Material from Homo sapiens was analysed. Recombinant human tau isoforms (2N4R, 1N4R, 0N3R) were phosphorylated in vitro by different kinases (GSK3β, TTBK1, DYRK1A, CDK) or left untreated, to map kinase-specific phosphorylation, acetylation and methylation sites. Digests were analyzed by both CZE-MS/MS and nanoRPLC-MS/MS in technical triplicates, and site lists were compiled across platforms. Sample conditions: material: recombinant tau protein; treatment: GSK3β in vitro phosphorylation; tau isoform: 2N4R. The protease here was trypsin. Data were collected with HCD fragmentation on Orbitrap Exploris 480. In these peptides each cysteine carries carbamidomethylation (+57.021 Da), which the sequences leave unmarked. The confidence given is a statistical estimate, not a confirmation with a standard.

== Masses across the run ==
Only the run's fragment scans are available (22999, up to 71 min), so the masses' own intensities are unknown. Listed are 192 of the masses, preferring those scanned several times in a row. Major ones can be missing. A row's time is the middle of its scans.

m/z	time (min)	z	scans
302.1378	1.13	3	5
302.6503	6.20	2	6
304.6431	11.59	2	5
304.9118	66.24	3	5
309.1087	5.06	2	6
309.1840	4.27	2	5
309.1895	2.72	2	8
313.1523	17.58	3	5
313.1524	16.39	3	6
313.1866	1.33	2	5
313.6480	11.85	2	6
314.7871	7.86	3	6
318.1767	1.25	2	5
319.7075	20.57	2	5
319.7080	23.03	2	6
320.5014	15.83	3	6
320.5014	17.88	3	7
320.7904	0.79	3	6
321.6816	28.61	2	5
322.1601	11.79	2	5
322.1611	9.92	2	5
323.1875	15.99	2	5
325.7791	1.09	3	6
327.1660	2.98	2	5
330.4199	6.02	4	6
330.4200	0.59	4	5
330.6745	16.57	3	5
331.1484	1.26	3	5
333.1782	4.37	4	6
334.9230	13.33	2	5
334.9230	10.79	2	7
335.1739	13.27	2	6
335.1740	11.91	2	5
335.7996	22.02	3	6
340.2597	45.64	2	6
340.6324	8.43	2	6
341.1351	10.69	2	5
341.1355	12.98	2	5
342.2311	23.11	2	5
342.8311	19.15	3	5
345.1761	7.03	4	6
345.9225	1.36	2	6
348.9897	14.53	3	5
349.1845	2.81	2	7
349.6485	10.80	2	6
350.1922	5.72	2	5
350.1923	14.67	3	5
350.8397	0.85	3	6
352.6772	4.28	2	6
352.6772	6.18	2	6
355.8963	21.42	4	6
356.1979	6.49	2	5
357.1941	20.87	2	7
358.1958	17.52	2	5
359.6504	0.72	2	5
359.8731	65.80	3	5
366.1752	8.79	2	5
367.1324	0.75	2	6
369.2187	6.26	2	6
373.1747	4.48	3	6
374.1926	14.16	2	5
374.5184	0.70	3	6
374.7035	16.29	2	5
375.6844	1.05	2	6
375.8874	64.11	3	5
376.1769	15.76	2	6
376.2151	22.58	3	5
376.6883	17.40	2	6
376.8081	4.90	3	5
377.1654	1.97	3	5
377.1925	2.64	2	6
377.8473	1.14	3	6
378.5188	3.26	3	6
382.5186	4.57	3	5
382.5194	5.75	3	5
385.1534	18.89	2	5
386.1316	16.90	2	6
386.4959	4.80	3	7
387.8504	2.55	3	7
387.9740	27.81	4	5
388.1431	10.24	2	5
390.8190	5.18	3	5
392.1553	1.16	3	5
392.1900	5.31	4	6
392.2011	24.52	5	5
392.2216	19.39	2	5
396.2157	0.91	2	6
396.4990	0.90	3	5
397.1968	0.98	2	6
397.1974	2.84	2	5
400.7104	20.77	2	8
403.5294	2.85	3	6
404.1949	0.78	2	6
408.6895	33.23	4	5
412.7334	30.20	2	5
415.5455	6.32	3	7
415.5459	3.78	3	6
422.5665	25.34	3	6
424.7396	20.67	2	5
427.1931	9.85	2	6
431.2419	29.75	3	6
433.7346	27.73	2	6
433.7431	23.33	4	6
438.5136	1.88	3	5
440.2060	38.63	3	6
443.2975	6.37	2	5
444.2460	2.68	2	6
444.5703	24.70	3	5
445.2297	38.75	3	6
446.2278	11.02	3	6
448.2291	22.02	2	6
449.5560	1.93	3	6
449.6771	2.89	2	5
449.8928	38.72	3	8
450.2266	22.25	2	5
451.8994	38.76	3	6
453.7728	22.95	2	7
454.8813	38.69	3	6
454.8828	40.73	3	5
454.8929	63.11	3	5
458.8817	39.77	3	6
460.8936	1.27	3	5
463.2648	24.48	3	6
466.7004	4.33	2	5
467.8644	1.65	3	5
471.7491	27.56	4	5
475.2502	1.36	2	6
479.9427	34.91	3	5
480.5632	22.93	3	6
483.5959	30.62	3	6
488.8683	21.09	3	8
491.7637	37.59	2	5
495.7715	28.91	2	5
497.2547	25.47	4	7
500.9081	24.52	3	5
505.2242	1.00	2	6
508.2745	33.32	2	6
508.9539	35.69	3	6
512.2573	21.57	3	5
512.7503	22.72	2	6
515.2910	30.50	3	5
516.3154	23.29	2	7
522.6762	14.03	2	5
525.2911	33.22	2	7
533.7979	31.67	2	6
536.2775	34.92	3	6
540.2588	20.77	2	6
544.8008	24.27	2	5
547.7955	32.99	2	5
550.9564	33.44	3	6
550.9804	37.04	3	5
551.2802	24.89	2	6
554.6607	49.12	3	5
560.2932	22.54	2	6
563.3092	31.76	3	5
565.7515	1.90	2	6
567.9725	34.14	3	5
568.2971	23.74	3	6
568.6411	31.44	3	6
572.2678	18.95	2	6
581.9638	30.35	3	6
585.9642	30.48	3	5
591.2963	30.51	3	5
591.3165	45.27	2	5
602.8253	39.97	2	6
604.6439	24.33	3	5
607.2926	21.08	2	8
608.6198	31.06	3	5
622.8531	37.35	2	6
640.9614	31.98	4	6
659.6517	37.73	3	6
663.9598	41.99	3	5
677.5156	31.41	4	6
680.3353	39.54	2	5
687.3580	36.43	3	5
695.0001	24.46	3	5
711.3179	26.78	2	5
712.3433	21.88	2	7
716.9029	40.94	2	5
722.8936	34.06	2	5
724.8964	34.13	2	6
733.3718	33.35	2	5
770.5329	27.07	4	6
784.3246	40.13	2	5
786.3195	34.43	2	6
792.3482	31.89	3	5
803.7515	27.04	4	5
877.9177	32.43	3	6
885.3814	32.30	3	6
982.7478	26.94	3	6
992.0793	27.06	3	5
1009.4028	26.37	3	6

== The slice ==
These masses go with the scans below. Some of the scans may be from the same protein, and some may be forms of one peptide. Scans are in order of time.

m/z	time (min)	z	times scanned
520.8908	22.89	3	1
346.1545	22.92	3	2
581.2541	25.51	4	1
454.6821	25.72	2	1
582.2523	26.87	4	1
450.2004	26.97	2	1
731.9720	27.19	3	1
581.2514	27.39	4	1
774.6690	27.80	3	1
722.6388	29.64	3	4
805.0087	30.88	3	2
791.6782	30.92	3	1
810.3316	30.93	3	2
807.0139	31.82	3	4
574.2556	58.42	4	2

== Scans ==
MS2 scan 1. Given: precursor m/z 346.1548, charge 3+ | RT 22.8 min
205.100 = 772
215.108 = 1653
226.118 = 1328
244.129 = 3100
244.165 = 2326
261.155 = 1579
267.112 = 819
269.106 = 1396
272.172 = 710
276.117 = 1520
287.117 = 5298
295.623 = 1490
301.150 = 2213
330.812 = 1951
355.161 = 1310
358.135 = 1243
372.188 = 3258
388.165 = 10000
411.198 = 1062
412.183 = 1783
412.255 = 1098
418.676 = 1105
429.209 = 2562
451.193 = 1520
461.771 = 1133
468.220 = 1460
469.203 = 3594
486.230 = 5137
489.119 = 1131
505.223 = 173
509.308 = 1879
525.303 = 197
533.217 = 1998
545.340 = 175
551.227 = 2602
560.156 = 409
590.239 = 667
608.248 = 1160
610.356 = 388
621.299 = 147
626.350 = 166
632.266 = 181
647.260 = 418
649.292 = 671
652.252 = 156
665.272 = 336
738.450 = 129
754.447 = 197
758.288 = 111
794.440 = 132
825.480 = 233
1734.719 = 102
Matched peaks:
ion	m/z
y2+ +MH	287.117
y3+ +T	388.165
y4+ +Y	551.227
y4++	276.117
y5+ +G	608.248
y6+ +G	665.272
b2+ +KD	244.129
b3+ +Q	372.188
b4+ +G	429.209
b4++	215.108
b5+ +G	486.230
b6+ +Y	649.292
y2-H2O+	269.106
y4-H2O+	533.217
y4-H2O++	267.112
y5-H2O+	590.239
y5-H2O++	295.623
y6-H2O+	647.260
b2-H2O+	226.118
b3-NH3+	355.161
b4-H2O+	411.198
b4-NH3+	412.183
b5-H2O+	468.220
b5-NH3+	469.203
b6-NH3+	632.266
a6+	621.299
DQGG internal	358.135
Sequence: KDQGGYTMH
Certainty: firm, 99%
Protein: Microtubule-associated protein tau (MAPT, P10636)

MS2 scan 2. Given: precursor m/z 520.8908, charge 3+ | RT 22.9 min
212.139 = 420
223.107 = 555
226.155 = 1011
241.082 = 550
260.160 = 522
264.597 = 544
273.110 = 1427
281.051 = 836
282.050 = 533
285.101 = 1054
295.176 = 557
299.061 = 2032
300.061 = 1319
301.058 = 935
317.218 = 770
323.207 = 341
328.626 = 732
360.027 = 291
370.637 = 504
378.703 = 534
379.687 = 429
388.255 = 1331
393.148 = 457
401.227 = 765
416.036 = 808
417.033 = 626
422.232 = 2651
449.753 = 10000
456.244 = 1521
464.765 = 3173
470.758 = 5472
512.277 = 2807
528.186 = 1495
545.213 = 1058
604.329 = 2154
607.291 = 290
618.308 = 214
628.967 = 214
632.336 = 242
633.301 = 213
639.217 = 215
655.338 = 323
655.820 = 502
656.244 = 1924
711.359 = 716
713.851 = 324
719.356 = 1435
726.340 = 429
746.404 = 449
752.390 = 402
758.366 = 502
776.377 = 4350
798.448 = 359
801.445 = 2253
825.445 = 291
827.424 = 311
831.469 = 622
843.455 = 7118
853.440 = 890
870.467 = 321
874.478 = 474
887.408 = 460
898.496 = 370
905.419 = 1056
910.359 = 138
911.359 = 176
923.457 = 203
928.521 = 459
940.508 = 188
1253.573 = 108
Matched peaks:
ion	m/z
y3+ +GLK	317.218
y4+ +A	388.255
y6+ +TD	604.329
y7+ +D	719.356
y8+ +G	776.377
y9+ +E	905.419
b2+ +M(+15.99)H	285.101
b4+ +QD	528.186
b4++	264.597
b5+ +Q	656.244
b5++	328.626
b6++ +E	393.148
y8-H2O+	758.366
y8-H2O++	379.687
y9-H2O+	887.408
b5-NH3+	639.217
Sequence: M(+15.99)HQDQEGDTDAGLK
Certainty: good, 95%
Protein: Microtubule-associated protein tau (MAPT, P10636)

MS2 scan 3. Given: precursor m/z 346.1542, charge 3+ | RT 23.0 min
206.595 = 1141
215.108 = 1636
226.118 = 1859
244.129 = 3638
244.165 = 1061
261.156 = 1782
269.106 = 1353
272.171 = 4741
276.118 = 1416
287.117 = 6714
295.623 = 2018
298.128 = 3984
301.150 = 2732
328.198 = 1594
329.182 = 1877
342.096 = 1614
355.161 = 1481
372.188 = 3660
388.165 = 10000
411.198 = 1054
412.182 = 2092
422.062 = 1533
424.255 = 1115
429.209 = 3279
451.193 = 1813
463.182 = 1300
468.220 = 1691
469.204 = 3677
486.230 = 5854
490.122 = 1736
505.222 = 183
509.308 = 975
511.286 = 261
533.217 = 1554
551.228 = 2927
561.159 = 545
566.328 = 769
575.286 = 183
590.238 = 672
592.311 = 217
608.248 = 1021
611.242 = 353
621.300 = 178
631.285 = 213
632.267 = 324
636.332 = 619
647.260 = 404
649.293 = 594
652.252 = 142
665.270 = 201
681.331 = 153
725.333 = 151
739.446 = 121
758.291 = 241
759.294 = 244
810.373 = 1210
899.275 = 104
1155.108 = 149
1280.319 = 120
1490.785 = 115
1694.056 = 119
The same precursor as scan 1 and at about the same time. Recurring here: scan 1's b5+, b6+, y2+, y3+, y4+, y4++, y5+ and y6+.
Matched peaks:
ion	m/z
y2+ +MH	287.117
y3+ +T	388.165
y4+ +Y	551.228
y4++	276.118
y5+ +G	608.248
y6+ +G	665.270
b2+ +KD	244.129
b3+ +Q	372.188
b4+ +G	429.209
b4++	215.108
b5+ +G	486.230
b6+ +Y	649.293
y2-H2O+	269.106
y4-H2O+	533.217
y5-H2O+	590.238
y5-H2O++	295.623
y6-H2O+	647.260
b2-H2O+	226.118
b3-NH3+	355.161
b4-H2O+	411.198
b4-NH3+	412.182
b4-NH3++	206.595
b5-H2O+	468.220
b5-NH3+	469.204
b6-H2O+	631.285
b6-NH3+	632.267
a6+	621.300
Sequence: KDQGGYTMH
Certainty: firm, 99%
Protein: Microtubule-associated protein tau (MAPT, P10636)

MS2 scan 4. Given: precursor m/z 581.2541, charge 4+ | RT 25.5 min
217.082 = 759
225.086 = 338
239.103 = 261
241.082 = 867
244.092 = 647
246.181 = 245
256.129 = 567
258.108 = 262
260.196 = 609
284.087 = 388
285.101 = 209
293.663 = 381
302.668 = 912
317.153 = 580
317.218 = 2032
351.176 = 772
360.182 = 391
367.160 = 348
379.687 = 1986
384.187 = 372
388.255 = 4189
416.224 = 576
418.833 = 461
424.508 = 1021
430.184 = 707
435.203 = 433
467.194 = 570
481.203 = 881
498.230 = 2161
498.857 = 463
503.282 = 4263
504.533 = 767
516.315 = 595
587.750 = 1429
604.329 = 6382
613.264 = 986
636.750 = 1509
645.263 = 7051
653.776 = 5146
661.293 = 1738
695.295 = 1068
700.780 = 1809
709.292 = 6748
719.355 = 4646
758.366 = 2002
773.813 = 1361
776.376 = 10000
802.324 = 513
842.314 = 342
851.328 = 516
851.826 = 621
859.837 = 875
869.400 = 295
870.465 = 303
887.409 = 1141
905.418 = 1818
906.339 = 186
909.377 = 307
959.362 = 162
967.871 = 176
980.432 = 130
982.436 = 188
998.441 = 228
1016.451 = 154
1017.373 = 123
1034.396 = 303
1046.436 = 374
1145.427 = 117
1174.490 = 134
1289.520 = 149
Against scan 2, the neutral mass is about 761.34 Da heavier. Shared peaks include that scan's y3+, y4+, y6+, y7+, y8+ and y9+. Moved by the same mass, divided by the ion's charge: that scan's b2+ to 1046.436 (b9+ here), b4+ to 1289.520 (b11+ here), b4++ to 645.263 (b11++ here), b5++ to 709.292 (b12++ here), b6++ to 773.813 (b13++ here).
Matched peaks:
ion	m/z
y2+ +LK	260.196
y3+ +G	317.218
y4+ +A	388.255
y5+ +D	503.282
y6+ +T	604.329
y6++	302.668
y7+ +D	719.355
y7++	360.182
y8+ +G	776.376
y9+ +E	905.418
b8+	909.377
b9+ +H	1046.436
b10+ +Q	1174.490
b10++	587.750
b11+ +D	1289.520
b11++	645.263
b12++ +Q	709.292
b13++ +E	773.813
b14++ +G	802.324
b15++ +D	859.837
b17++ +TD	967.871
y6-H2O++	293.663
y7-H2O++	351.176
y8-H2O+	758.366
y8-H2O++	379.687
y9-H2O+	887.409
y10-NH3+	1016.451
b11-NH3++	636.750
b12-NH3++	700.780
b15-NH3++	851.328
b17-NH3++	959.362
DT internal	217.082
DQ internal	244.092
QE internal	258.108
b15-NH3++ 13C	851.826
Sequence: KDQGGYT(+27.99)MHQDQEGDTDAGLK
Certainty: fair, 65%
Alternative assignments: (+27.99)-KDQGGYTMHQDQEGDTDAGLK (speculative, 15%); something else (speculative, 20%)
Too few site-determining ions to place the modification firmly.
Protein: Microtubule-associated protein tau (MAPT, P10636), if the peptide is right

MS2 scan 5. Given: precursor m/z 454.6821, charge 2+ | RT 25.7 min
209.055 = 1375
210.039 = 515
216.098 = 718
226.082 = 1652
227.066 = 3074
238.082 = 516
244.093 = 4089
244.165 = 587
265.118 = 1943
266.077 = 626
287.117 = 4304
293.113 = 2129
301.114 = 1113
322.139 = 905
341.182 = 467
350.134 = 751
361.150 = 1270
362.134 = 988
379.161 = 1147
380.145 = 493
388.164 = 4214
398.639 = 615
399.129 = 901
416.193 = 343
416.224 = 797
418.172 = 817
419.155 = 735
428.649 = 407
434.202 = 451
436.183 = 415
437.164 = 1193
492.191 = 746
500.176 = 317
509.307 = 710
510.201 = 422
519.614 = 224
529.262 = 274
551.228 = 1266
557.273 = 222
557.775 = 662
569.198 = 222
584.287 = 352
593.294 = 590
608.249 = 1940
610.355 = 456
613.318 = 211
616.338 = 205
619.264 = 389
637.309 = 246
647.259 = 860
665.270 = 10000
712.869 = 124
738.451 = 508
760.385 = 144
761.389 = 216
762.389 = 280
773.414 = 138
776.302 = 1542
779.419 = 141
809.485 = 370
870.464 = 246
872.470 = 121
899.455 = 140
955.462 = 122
Relative to scan 3, the neutral mass is about 128.09 Da lighter. Recurring here: scan 3's y2+, y3+, y4+, y5+ and y6+. Moved by the same mass: scan 3's b3+ to 244.093 (b2+ here), b4+ to 301.114 (b3+ here).
Matched peaks:
ion	m/z
y2+ +MH	287.117
y3+ +T	388.164
y4+ +Y	551.228
y5+ +G	608.249
y6+ +G	665.270
b2+ +DQ	244.093
b3+ +G	301.114
y6-H2O+	647.259
y7-NH3+	776.302
b2-H2O+	226.082
b2-NH3+	227.066
a2+	216.098
YT internal	265.118
GYT internal	322.139
GGYT internal	379.161
Sequence: DQGGYTMH
Certainty: firm, 99%
Protein: Microtubule-associated protein tau (MAPT, P10636)

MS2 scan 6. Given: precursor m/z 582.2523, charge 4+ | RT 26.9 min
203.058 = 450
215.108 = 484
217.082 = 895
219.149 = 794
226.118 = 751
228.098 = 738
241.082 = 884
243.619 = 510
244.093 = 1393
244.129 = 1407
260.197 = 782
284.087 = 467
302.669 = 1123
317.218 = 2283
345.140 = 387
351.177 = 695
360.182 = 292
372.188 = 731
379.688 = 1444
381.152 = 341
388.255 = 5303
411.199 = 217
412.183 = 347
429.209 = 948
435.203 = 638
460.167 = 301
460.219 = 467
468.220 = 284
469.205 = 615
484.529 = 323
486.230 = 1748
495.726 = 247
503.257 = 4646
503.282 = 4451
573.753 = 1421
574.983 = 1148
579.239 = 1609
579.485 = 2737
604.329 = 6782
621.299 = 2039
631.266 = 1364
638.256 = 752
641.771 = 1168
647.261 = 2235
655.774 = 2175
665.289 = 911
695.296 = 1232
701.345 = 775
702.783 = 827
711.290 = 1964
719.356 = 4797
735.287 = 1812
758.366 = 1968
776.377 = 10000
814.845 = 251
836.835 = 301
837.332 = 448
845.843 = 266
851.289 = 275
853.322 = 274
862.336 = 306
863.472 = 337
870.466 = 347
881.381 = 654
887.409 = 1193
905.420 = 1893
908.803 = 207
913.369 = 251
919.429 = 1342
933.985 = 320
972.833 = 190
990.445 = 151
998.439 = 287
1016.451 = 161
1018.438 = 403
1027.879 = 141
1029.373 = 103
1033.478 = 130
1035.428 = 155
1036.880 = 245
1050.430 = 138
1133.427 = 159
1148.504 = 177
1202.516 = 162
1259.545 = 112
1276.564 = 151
Against scan 1, the neutral mass is about 1289.54 Da heavier. Recurring here: scan 1's b2+, b3+, b4+, b4++ and b5+.
Matched peaks:
ion	m/z
y2+ +LK	260.197
y3+ +G	317.218
y4+ +A	388.255
y5+ +D	503.282
y6+ +T	604.329
y6++	302.669
y7+ +D	719.356
y7++	360.182
y8+ +G	776.377
y9+ +E	905.420
y10+ +Q	1033.478
y11+ +D	1148.504
y12+ +Q	1276.564
b2+ +KD	244.129
b3+ +Q	372.188
b4+ +G	429.209
b4++	215.108
b5+ +G	486.230
b5++	243.619
b8+ +YTM(+31.99)	913.369
b9+ +H	1050.430
b11++ +QD	647.261
b12++ +Q	711.290
y7-H2O+	701.345
y7-H2O++	351.177
y8-H2O+	758.366
y8-H2O++	379.688
y9-H2O+	887.409
y10-NH3+	1016.451
y12-NH3+	1259.545
b2-H2O+	226.118
b4-H2O+	411.199
b4-NH3+	412.183
b5-H2O+	468.220
b5-NH3+	469.205
b11-H2O++	638.256
b12-NH3++	702.783
b15-NH3++	853.322
DT internal	217.082
DQ internal	244.093
TDAG internal	345.140
HQD internal	381.152
Sequence: KDQGGYTM(+31.99)HQDQEGDTDAGLK
Certainty: good, 85%
Alternative assignments: something else (speculative, 15%)
Protein: Microtubule-associated protein tau (MAPT, P10636)

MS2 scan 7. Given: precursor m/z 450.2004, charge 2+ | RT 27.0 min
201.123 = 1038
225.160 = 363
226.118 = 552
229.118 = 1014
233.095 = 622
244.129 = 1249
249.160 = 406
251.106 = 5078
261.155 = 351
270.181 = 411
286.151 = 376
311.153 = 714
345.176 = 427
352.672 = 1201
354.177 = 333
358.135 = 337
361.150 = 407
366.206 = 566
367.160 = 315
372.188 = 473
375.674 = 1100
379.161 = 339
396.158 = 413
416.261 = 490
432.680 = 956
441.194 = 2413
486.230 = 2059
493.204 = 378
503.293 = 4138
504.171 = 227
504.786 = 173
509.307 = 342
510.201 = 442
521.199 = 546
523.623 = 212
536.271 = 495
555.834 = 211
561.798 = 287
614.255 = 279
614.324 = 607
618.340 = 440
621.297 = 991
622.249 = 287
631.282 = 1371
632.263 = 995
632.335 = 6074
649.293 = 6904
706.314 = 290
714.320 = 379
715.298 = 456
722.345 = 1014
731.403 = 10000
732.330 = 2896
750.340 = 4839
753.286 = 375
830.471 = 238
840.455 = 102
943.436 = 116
Relative to scan 3, this peptide measures about 137.05 Da lighter. Recurring here: that scan's b2+, b3+, b5+ and b6+. Moved by the same mass: scan 3's y3+ to 251.106 (y2+ here).
Matched peaks:
ion	m/z
y2+ +TM	251.106
b2+ +KD	244.129
b3+ +Q	372.188
b5+ +GG	486.230
b6+ +Y	649.293
b7+ +T	750.340
b7++	375.674
y2-H2O+	233.095
y3-H2O+	396.158
y5-H2O+	510.201
y7-H2O+	753.286
b2-H2O+	226.118
b3-H2O+	354.177
b6-H2O+	631.282
b6-NH3+	632.263
b7-H2O+	732.330
b7-NH3++	367.160
a6+	621.297
a7+	722.345
precursor-H2O++	441.194
DQGG internal	358.135
GGYT internal	379.161
Sequence: KDQGGYTM
Certainty: firm, 98%
Protein: Microtubule-associated protein tau (MAPT, P10636)

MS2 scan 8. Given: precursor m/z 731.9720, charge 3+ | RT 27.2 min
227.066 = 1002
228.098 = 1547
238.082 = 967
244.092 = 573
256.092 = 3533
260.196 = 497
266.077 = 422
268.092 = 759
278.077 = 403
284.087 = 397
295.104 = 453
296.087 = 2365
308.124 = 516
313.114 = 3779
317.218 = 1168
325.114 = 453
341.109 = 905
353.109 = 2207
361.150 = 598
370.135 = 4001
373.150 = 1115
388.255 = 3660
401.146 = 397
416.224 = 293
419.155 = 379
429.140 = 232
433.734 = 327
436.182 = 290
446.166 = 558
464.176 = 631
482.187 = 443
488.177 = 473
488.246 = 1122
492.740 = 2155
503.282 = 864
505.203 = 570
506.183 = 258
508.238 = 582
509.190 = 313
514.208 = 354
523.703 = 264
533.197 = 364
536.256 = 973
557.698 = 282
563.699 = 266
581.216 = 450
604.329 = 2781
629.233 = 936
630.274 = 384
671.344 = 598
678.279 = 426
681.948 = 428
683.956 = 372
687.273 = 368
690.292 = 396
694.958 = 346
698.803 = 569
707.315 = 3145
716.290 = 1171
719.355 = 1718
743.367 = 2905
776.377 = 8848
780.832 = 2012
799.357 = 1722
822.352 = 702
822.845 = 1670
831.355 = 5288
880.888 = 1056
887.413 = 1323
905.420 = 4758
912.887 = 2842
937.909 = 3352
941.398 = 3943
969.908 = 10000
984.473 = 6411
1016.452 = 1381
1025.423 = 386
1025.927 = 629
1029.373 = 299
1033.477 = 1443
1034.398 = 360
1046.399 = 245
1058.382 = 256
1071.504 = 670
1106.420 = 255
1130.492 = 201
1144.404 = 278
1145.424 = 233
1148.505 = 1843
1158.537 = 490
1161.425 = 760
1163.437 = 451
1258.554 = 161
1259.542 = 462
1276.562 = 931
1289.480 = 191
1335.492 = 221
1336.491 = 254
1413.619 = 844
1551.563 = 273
Against scan 6, the neutral mass is about 132.09 Da lighter. Shared peaks include that scan's y5+, y6+, y7+, y8+, y9+, y10+, y11+ and y12+. Moved by the same mass, divided by the ion's charge: scan 6's b11++ to 581.216 (b10++ here).
Matched peaks:
ion	m/z
y2+ +LK	260.196
y3+ +G	317.218
y4+ +A	388.255
y5+ +D	503.282
y6+ +T	604.329
y7+ +D	719.355
y8+ +G	776.377
y9+ +E	905.420
y10+ +Q	1033.477
y11+ +D	1148.505
y12+ +Q	1276.562
y13+ +H	1413.619
y13++	707.315
b2+ +DQ	244.092
b9+	1046.399
b9++	523.703
b10+ +D	1161.425
b10++	581.216
b11+ +Q	1289.480
y9-H2O+	887.413
y10-NH3+	1016.452
y10-H2O++	508.238
y11-H2O+	1130.492
y12-H2O+	1258.554
y12-NH3+	1259.542
y12-NH3++	630.274
y13-NH3++	698.803
b2-NH3+	227.066
b3-NH3+	284.087
b4-NH3+	341.109
b9-NH3+	1029.373
b10-NH3+	1144.404
Sequence: DQGGYT(+27.99)MHQDQEGDTDAGLK
Certainty: good, 85%
Alternative assignments: something else (speculative, 15%)
Protein: Microtubule-associated protein tau (MAPT, P10636)

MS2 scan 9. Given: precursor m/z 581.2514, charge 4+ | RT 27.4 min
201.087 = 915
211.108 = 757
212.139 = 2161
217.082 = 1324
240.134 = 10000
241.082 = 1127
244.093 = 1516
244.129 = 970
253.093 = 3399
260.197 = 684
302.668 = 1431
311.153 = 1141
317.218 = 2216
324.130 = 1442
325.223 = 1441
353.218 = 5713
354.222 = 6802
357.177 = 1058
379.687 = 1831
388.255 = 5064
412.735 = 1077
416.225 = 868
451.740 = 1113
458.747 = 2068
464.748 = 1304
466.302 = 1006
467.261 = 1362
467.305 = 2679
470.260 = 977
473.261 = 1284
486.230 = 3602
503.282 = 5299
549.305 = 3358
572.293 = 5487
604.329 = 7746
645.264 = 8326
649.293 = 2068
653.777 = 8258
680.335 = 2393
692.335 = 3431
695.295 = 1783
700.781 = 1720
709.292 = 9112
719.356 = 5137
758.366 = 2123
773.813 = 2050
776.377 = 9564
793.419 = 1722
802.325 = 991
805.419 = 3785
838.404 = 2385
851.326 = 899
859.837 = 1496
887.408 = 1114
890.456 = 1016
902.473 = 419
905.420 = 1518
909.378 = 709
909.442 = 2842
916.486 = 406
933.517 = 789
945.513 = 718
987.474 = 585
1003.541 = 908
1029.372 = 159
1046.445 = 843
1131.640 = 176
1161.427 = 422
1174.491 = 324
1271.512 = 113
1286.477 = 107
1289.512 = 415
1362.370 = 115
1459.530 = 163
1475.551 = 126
Against scan 8, this peptide measures about 128.08 Da heavier. Shared peaks include scan 8's y2+, y3+, y4+, y5+, y6+, y7+, y8+ and y9+. Shifted by that mass, divided by the ion's charge: scan 8's b9+ to 1174.491 (b10+ here), b10+ to 1289.512 (b11+ here), b10++ to 645.264 (b11++ here).
Matched peaks:
ion	m/z
y2+ +LK	260.197
y3+ +G	317.218
y4+ +A	388.255
y5+ +D	503.282
y6+ +T	604.329
y6++	302.668
y7+ +D	719.356
y8+ +G	776.377
y9+ +E	905.420
b2+ +KD	244.129
b5+ +QGG	486.230
b6+ +Y	649.293
b8+ +T(+27.99)M	909.378
b10+ +HQ	1174.491
b11+ +D	1289.512
b11++	645.264
b12++ +Q	709.292
b13++ +E	773.813
b14++ +G	802.325
b15++ +D	859.837
y8-H2O+	758.366
y8-H2O++	379.687
y9-H2O+	887.408
b11-H2O+	1271.512
b12-NH3++	700.781
b15-NH3++	851.326
DT internal	217.082
DQ internal	244.093
DAGL internal	357.177
Sequence: KDQGGYT(+27.99)MHQDQEGDTDAGLK
Certainty: good, 85%
Alternative assignments: something else (speculative, 15%)
Protein: Microtubule-associated protein tau (MAPT, P10636)

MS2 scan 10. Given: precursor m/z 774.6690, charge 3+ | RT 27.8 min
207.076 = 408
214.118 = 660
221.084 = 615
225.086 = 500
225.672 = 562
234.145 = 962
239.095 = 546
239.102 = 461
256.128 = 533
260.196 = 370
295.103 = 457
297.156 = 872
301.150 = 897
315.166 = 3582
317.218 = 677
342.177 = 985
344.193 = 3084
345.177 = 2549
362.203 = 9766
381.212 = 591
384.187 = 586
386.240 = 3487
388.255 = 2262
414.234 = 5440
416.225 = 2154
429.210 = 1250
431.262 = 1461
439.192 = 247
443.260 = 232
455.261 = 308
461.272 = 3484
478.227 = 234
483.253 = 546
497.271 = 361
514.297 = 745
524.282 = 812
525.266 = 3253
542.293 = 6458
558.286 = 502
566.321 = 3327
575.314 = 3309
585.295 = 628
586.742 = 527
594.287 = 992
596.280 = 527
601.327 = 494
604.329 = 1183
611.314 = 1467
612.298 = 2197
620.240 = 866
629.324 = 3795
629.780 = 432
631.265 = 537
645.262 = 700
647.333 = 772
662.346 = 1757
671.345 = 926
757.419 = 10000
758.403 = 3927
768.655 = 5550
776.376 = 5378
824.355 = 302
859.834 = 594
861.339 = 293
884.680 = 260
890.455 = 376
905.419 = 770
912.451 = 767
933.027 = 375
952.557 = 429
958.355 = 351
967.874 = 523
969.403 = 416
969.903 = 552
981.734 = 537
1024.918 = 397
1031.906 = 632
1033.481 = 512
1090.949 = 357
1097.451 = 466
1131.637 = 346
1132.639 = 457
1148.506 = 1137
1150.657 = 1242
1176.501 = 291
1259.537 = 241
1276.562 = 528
The same neutral mass as scan 9, at another charge and at about the same time. The peaks in common include that scan's b11++, b15++, y2+, y3+, y4+, y6+, y8+ and y9+.
Matched peaks:
ion	m/z
y2+ +LK	260.196
y3+ +G	317.218
y4+ +A	388.255
y6+ +TD	604.329
y8+ +GD	776.376
y9+ +E	905.419
y10+ +Q	1033.481
y11+ +D	1148.506
y12+ +Q	1276.562
y20++	1097.451
b4+	429.210
b11++	645.262
b15++	859.834
b17++ +TD	967.874
b19++ +AG	1031.906
y12-NH3+	1259.537
y12-H2O++	629.780
a3+	344.193
Sequence: KDQGGYT(+27.99)MHQDQEGDTDAGLK
Certainty: fair, 70%
Alternative assignments: K(+27.99)DQGGYTMHQDQEGDTDAGLK (speculative, 5%); something else (speculative, 25%)
Too few site-determining ions to place the modification firmly.
Protein: Microtubule-associated protein tau (MAPT, P10636), if the peptide is right

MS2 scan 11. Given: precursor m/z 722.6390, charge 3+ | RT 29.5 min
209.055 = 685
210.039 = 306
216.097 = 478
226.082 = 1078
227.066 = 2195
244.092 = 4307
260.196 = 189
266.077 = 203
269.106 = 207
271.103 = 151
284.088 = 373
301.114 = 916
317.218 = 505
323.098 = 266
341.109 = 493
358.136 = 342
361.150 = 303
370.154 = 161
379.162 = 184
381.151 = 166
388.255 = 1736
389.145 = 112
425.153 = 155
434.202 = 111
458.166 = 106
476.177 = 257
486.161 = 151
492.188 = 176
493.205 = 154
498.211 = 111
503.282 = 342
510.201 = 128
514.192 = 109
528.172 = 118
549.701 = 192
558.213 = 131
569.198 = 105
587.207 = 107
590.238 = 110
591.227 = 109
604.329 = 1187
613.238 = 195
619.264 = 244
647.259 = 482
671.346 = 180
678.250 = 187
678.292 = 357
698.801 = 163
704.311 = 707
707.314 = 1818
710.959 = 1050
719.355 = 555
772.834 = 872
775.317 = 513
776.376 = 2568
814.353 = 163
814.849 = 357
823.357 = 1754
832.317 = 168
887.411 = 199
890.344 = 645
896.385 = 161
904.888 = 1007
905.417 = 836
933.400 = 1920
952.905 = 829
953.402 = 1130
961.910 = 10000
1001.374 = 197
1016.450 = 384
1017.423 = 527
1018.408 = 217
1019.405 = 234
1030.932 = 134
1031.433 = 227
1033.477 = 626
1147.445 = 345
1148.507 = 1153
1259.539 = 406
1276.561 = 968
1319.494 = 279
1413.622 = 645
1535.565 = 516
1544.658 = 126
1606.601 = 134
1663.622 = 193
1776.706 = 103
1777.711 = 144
Relative to scan 8, the neutral mass is about 28.00 Da lighter. Recurring here: scan 8's y7+, y8+, y9+, y10+, y11+, y12+, y13+ and y13++. Shifted by that mass: that scan's b9+ to 1018.408.
Matched peaks:
ion	m/z
y2+ +LK	260.196
y3+ +G	317.218
y4+ +A	388.255
y5+ +D	503.282
y6+ +T	604.329
y7+ +D	719.355
y8+ +G	776.376
y9+ +E	905.417
y10+ +Q	1033.477
y11+ +D	1148.507
y12+ +Q	1276.561
y13+ +H	1413.622
y13++	707.314
y14+ +M	1544.658
y14++	772.834
y15++ +T	823.357
y16++ +Y	904.888
y17++ +G	933.400
y18++ +G	961.910
b2+ +DQ	244.092
b3+ +G	301.114
b4+ +G	358.136
b8+	890.344
b9+ +Q	1018.408
b15+	1663.622
b15++	832.317
y9-H2O+	887.411
y10-NH3+	1016.450
y12-NH3+	1259.539
y13-NH3++	698.801
y15-H2O++	814.353
y15-NH3++	814.849
y18-H2O++	952.905
y18-NH3++	953.402
y19-NH3++	1017.423
b2-H2O+	226.082
b2-NH3+	227.066
b3-NH3+	284.088
b4-NH3+	341.109
b9-NH3+	1001.374
b10-H2O++	558.213
a2+	216.097
MH internal	269.106
TMH internal	370.154
GGYT internal	379.162
HQD internal	381.151
TMHQ internal	498.211
b9+ 13C	1019.405
Sequence: DQGGYTMHQDQEGDTDAGLK
Certainty: firm, 99%
Protein: Microtubule-associated protein tau (MAPT, P10636)

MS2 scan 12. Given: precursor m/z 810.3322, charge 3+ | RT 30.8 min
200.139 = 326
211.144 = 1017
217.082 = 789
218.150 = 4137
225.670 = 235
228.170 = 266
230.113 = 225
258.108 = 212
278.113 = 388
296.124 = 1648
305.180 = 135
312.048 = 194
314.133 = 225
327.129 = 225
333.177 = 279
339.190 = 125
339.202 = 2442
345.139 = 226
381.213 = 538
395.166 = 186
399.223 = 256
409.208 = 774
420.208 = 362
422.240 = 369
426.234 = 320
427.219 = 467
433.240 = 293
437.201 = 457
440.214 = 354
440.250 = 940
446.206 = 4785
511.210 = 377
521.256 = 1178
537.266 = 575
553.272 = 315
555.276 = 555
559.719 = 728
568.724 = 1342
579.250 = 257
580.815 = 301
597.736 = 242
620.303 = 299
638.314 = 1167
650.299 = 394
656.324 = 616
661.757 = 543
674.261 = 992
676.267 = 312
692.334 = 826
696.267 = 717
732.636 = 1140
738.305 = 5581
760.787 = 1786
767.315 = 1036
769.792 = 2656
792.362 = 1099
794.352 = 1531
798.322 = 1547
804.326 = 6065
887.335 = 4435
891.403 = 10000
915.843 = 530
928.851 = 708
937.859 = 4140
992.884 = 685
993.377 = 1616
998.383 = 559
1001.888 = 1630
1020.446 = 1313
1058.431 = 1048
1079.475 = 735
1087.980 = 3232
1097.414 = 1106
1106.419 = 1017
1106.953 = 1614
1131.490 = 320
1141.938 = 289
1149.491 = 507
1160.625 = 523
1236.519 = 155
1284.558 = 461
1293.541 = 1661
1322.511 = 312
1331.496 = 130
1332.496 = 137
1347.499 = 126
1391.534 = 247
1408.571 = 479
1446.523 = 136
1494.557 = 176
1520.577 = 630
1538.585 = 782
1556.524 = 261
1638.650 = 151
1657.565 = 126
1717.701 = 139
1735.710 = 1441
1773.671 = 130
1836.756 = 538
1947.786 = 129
Matched peaks:
ion	m/z
y2+ +AK	218.150
y3+ +D	333.177
y4+ +S	420.208
y5+ +T	521.256
y6+ +E	650.299
y8+ +GS	794.352
y9+ +P	891.403
y9++	446.206
y10+ +E	1020.446
y11+ +E	1149.491
y12+ +S	1236.519
y13+ +G	1293.541
y14+ +D	1408.571
y17+ +PTE(+37.95)	1773.671
y17++	887.335
y18++ +T	937.859
y19++ +Q	1001.888
y20++ +L	1058.431
y21++ +P	1106.953
y21+++	738.305
y22+++ +S	767.315
b2+ +ES	217.082
b3+ +P	314.133
b4+ +L	427.219
b5+ +Q	555.276
b6+ +T	656.324
b14+	1538.585
y2-H2O+	200.139
y9-H2O++	437.201
y11-H2O+	1131.490
y18-H2O++	928.851
y19-H2O++	992.884
y19-NH3++	993.377
b3-H2O+	296.124
b4-H2O+	409.208
b5-H2O+	537.266
b6-H2O+	638.314
b13-H2O+	1391.534
b14-H2O+	1520.577
a4+	399.223
precursor-H2O+++	804.326
PL internal	211.144
QT internal	230.113
PLQ internal	339.202
SPLQ internal	426.234
PLQT internal	440.250
Sequence: ESPLQTPTEDGSEEPGSETSDAK + a calcium ion in place of two protons (+37.947 Da) (site open)
Certainty: good, 90%
Protein: Microtubule-associated protein tau (MAPT, P10636)

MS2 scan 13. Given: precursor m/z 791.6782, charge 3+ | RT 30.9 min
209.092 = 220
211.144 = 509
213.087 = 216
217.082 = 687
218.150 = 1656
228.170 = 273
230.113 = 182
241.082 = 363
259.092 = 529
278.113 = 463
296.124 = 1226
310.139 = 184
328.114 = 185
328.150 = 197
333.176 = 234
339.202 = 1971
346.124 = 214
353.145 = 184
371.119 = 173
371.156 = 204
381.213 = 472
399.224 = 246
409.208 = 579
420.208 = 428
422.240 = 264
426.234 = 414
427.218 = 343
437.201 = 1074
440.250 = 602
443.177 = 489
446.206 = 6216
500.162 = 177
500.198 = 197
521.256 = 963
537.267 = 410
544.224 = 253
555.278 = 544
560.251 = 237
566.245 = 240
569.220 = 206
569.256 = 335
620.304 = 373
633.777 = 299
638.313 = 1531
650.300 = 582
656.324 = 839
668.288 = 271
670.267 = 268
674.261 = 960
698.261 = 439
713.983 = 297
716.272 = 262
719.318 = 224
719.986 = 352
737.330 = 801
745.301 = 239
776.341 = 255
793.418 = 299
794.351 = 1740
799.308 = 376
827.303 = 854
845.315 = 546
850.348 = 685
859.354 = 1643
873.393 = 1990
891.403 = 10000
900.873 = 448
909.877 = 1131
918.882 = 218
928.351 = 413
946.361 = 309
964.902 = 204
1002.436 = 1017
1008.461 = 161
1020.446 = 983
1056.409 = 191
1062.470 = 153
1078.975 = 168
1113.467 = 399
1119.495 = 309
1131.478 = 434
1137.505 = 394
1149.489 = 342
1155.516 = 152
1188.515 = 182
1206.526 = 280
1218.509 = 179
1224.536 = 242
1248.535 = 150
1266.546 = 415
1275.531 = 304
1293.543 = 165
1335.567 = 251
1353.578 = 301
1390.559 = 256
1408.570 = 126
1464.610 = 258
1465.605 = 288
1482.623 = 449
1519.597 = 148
Matched peaks: no assignments
Sequence: not identified

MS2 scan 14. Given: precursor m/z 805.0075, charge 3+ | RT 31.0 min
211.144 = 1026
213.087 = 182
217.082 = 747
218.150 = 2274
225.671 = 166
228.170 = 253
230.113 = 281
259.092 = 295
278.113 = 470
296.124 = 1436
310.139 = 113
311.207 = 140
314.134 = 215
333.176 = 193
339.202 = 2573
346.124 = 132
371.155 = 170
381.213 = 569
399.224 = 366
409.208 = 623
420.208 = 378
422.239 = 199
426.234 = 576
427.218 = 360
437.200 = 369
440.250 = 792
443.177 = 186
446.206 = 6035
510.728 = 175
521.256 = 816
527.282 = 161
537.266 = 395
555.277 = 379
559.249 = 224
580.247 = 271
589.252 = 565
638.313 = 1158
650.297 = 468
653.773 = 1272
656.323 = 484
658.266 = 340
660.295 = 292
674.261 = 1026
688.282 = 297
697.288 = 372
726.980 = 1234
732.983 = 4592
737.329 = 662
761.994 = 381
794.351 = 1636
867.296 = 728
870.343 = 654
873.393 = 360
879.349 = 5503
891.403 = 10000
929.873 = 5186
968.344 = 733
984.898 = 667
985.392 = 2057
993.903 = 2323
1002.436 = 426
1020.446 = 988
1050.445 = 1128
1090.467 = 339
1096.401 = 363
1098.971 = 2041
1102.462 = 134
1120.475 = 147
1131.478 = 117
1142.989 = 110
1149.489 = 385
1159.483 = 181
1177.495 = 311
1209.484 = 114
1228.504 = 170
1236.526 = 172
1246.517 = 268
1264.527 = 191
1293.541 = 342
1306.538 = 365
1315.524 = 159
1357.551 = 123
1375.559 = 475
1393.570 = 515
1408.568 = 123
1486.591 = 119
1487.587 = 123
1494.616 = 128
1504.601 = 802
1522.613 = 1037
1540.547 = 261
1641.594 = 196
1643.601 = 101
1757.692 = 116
Compared with scan 12, the neutral mass is about 15.97 Da lighter. Recurring here: that scan's y8+, y9+, y9++, y10+, y11+, y12+, y13+ and y14+. Shifted by that mass, divided by the ion's charge: scan 12's b14+ to 1522.613, y17+ to 1757.692, y17++ to 879.349, y18++ to 929.873, y19++ to 993.903.
Matched peaks:
ion	m/z
y2+ +AK	218.150
y3+ +D	333.176
y4+ +S	420.208
y5+ +T	521.256
y6+ +E	650.297
y7+ +S	737.329
y8+ +G	794.351
y9+ +P	891.403
y9++	446.206
y10+ +E	1020.446
y10++	510.728
y11+ +E	1149.489
y12+ +S	1236.526
y13+ +G	1293.541
y14+ +D	1408.568
y17+ +PTE(+21.98)	1757.692
y17++	879.349
y18++ +T	929.873
y19++ +Q	993.903
y20++ +L	1050.445
y21++ +P	1098.971
y21+++	732.983
y22+++ +S	761.994
b2+ +ES	217.082
b3+ +P	314.134
b4+ +L	427.218
b5+ +Q	555.277
b6+ +T	656.323
b10+	1120.475
b11+ +G	1177.495
b12+ +S	1264.527
b13+ +E	1393.570
b14+ +E	1522.613
y9-H2O+	873.393
y9-H2O++	437.200
y10-H2O+	1002.436
y11-H2O+	1131.478
y16-NH3+	1643.601
y17-H2O++	870.343
y19-H2O++	984.898
y19-NH3++	985.392
y21-NH3++	1090.467
b3-H2O+	296.124
b4-H2O+	409.208
b5-H2O+	537.266
b6-H2O+	638.313
b10-H2O+	1102.462
b11-H2O+	1159.483
b12-H2O+	1246.517
b13-H2O+	1375.559
b14-H2O+	1504.601
a4+	399.224
a5+	527.282
a14+	1494.616
PL internal	211.144
QT internal	230.113
EE internal	259.092
PLQ internal	339.202
SEE internal	346.124
EPGS internal	371.155
SPLQ internal	426.234
PLQT internal	440.250
SEEP internal	443.177
Sequence: ESPLQTPTEDGSEEPGSETSDAK with a sodium ion in place of a proton (+21.982 Da) (unlocalised)
Certainty: good, 90%
Protein: Microtubule-associated protein tau (MAPT, P10636)

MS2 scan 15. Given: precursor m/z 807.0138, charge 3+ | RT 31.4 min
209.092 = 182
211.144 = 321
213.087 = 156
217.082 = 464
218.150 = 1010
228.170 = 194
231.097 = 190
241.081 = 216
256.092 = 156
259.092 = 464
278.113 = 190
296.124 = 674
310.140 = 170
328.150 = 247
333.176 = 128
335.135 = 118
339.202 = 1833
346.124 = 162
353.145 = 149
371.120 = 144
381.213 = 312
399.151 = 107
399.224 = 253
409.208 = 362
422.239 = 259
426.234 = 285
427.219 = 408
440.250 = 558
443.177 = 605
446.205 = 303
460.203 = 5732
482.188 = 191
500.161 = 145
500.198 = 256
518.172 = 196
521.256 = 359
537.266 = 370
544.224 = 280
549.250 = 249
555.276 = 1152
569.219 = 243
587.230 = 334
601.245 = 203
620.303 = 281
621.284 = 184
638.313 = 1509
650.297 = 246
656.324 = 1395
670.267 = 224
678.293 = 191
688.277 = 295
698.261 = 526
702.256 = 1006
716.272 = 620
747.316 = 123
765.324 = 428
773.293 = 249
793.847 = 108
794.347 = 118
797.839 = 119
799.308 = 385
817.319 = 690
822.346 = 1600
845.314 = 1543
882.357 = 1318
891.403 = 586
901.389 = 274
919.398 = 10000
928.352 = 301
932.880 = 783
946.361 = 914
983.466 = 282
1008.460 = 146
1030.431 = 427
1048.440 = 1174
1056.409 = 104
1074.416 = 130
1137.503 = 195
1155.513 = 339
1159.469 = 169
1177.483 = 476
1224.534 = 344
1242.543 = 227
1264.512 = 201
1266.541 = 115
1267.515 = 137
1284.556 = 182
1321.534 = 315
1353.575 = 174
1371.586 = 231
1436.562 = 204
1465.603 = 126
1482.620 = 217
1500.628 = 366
Matched peaks:
ion	m/z
y2+ +AK	218.150
y3+ +D	333.176
y5+ +T(+27.99)S	549.250
y6+ +E	678.293
y7+ +S	765.324
y8+ +G	822.346
y9+ +P	919.398
y9++	460.203
y10+ +E	1048.440
y11+ +E	1177.483
y12+ +S	1264.512
y13+ +G	1321.534
y14+ +D	1436.562
y17++ +PTE	882.357
y18++ +T	932.880
b2+ +ES	217.082
b4+ +PL	427.219
b5+ +Q	555.276
b6+ +T	656.324
b9+ +PTE	983.466
b11+ +DG	1155.513
b12+ +S	1242.543
b13+ +E	1371.586
b14+ +E	1500.628
y7-H2O+	747.316
y9-H2O+	901.389
y10-H2O+	1030.431
y11-H2O+	1159.469
b3-H2O+	296.124
b4-H2O+	409.208
b5-H2O+	537.266
b6-H2O+	638.313
b11-H2O+	1137.503
b12-H2O+	1224.534
b13-H2O+	1353.575
b14-H2O+	1482.620
a4+	399.224
PL internal	211.144
TE-H2O internal	213.087
TE internal	231.097
EE-H2O internal	241.081
EE internal	259.092
PTE-H2O internal	310.140
PTE internal	328.150
PLQ internal	339.202
TED internal	346.124
SPLQ internal	426.234
PLQT internal	440.250
PTED internal	443.177
PTEDG internal	500.198
PTEDGS internal	587.230
Sequence: ESPLQTPTEDGSEEPGSET(+27.99)SDAK
Certainty: speculative, 30%
Alternative assignments: ESPLQTPTEDGSEEPGSETS(+27.99)DAK (speculative, 30%); ESPLQTPTEDGSEEPGS(+27.99)ETSDAK (speculative, 30%)
Too few site-determining ions to place the modification firmly.
Protein: Microtubule-associated protein tau (MAPT, P10636)

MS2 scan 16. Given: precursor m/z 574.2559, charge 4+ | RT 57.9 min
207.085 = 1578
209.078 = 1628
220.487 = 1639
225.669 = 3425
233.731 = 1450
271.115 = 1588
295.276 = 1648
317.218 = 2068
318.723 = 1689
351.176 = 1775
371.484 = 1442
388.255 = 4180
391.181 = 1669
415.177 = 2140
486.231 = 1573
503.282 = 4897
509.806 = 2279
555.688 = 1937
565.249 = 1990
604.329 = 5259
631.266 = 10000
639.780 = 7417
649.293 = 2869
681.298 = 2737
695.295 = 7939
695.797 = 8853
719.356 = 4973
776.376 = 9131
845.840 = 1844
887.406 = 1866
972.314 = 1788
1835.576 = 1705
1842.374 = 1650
Compared with scan 9, this peptide measures about 27.98 Da lighter. Shared peaks include that scan's b5+, b6+, y3+, y4+, y5+, y6+, y7+ and y8+. Moved by the same mass, divided by the ion's charge: scan 9's b11++ to 631.266, b12++ to 695.295, b15++ to 845.840.
Matched peaks:
ion	m/z
y3+ +GLK	317.218
y4+ +A	388.255
y5+ +D	503.282
y6+ +T	604.329
y7+ +D	719.356
y8+ +G	776.376
b5+	486.231
b6+ +Y	649.293
b11++	631.266
b12++ +Q	695.295
b15++ +EGD	845.840
y7-H2O++	351.176
y9-H2O+	887.406
b12++ 13C	695.797
Sequence: KDQGGYTMHQDQEGDTDAGLK
Certainty: firm, 99%
Protein: Microtubule-associated protein tau (MAPT, P10636)

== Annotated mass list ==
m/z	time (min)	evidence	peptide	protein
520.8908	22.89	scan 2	M(+15.99)HQDQEGDTDAGLK	MAPT
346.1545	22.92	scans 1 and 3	KDQGGYTMH	MAPT
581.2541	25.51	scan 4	KDQGGYT(+27.99)MHQDQEGDTDAGLK (uncertain)	MAPT, if the peptide is right
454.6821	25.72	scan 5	DQGGYTMH	MAPT
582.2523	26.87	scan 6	KDQGGYTM(+31.99)HQDQEGDTDAGLK	MAPT
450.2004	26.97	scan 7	KDQGGYTM	MAPT
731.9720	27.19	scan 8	DQGGYT(+27.99)MHQDQEGDTDAGLK	MAPT
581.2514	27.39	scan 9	KDQGGYT(+27.99)MHQDQEGDTDAGLK	MAPT
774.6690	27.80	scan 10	KDQGGYT(+27.99)MHQDQEGDTDAGLK (uncertain)	MAPT, if the peptide is right
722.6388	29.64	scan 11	DQGGYTMHQDQEGDTDAGLK	MAPT
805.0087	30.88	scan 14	ESPLQTPTEDGSEEPGSETSDAK, carrying a sodium ion in place of a proton (+21.982 Da) at an undetermined site	MAPT
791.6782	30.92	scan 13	not assigned	-
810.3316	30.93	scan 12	ESPLQTPTEDGSEEPGSETSDAK with a calcium ion in place of two protons (+37.947 Da); the site is not settled	MAPT
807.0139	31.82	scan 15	ESPLQTPTEDGSEEPGSET(+27.99)SDAK (site uncertain)	MAPT
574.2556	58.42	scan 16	KDQGGYTMHQDQEGDTDAGLK	MAPT

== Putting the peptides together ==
- Scans 1, 2, 3, 5, 6, 7, 8, 9, 11, 12, 14, 15 and 16: 7 peptides of Microtubule-associated protein tau (MAPT, P10636). These scans cover residues 24-67 of its 758 residues. Scans 4 and 10 may belong here too.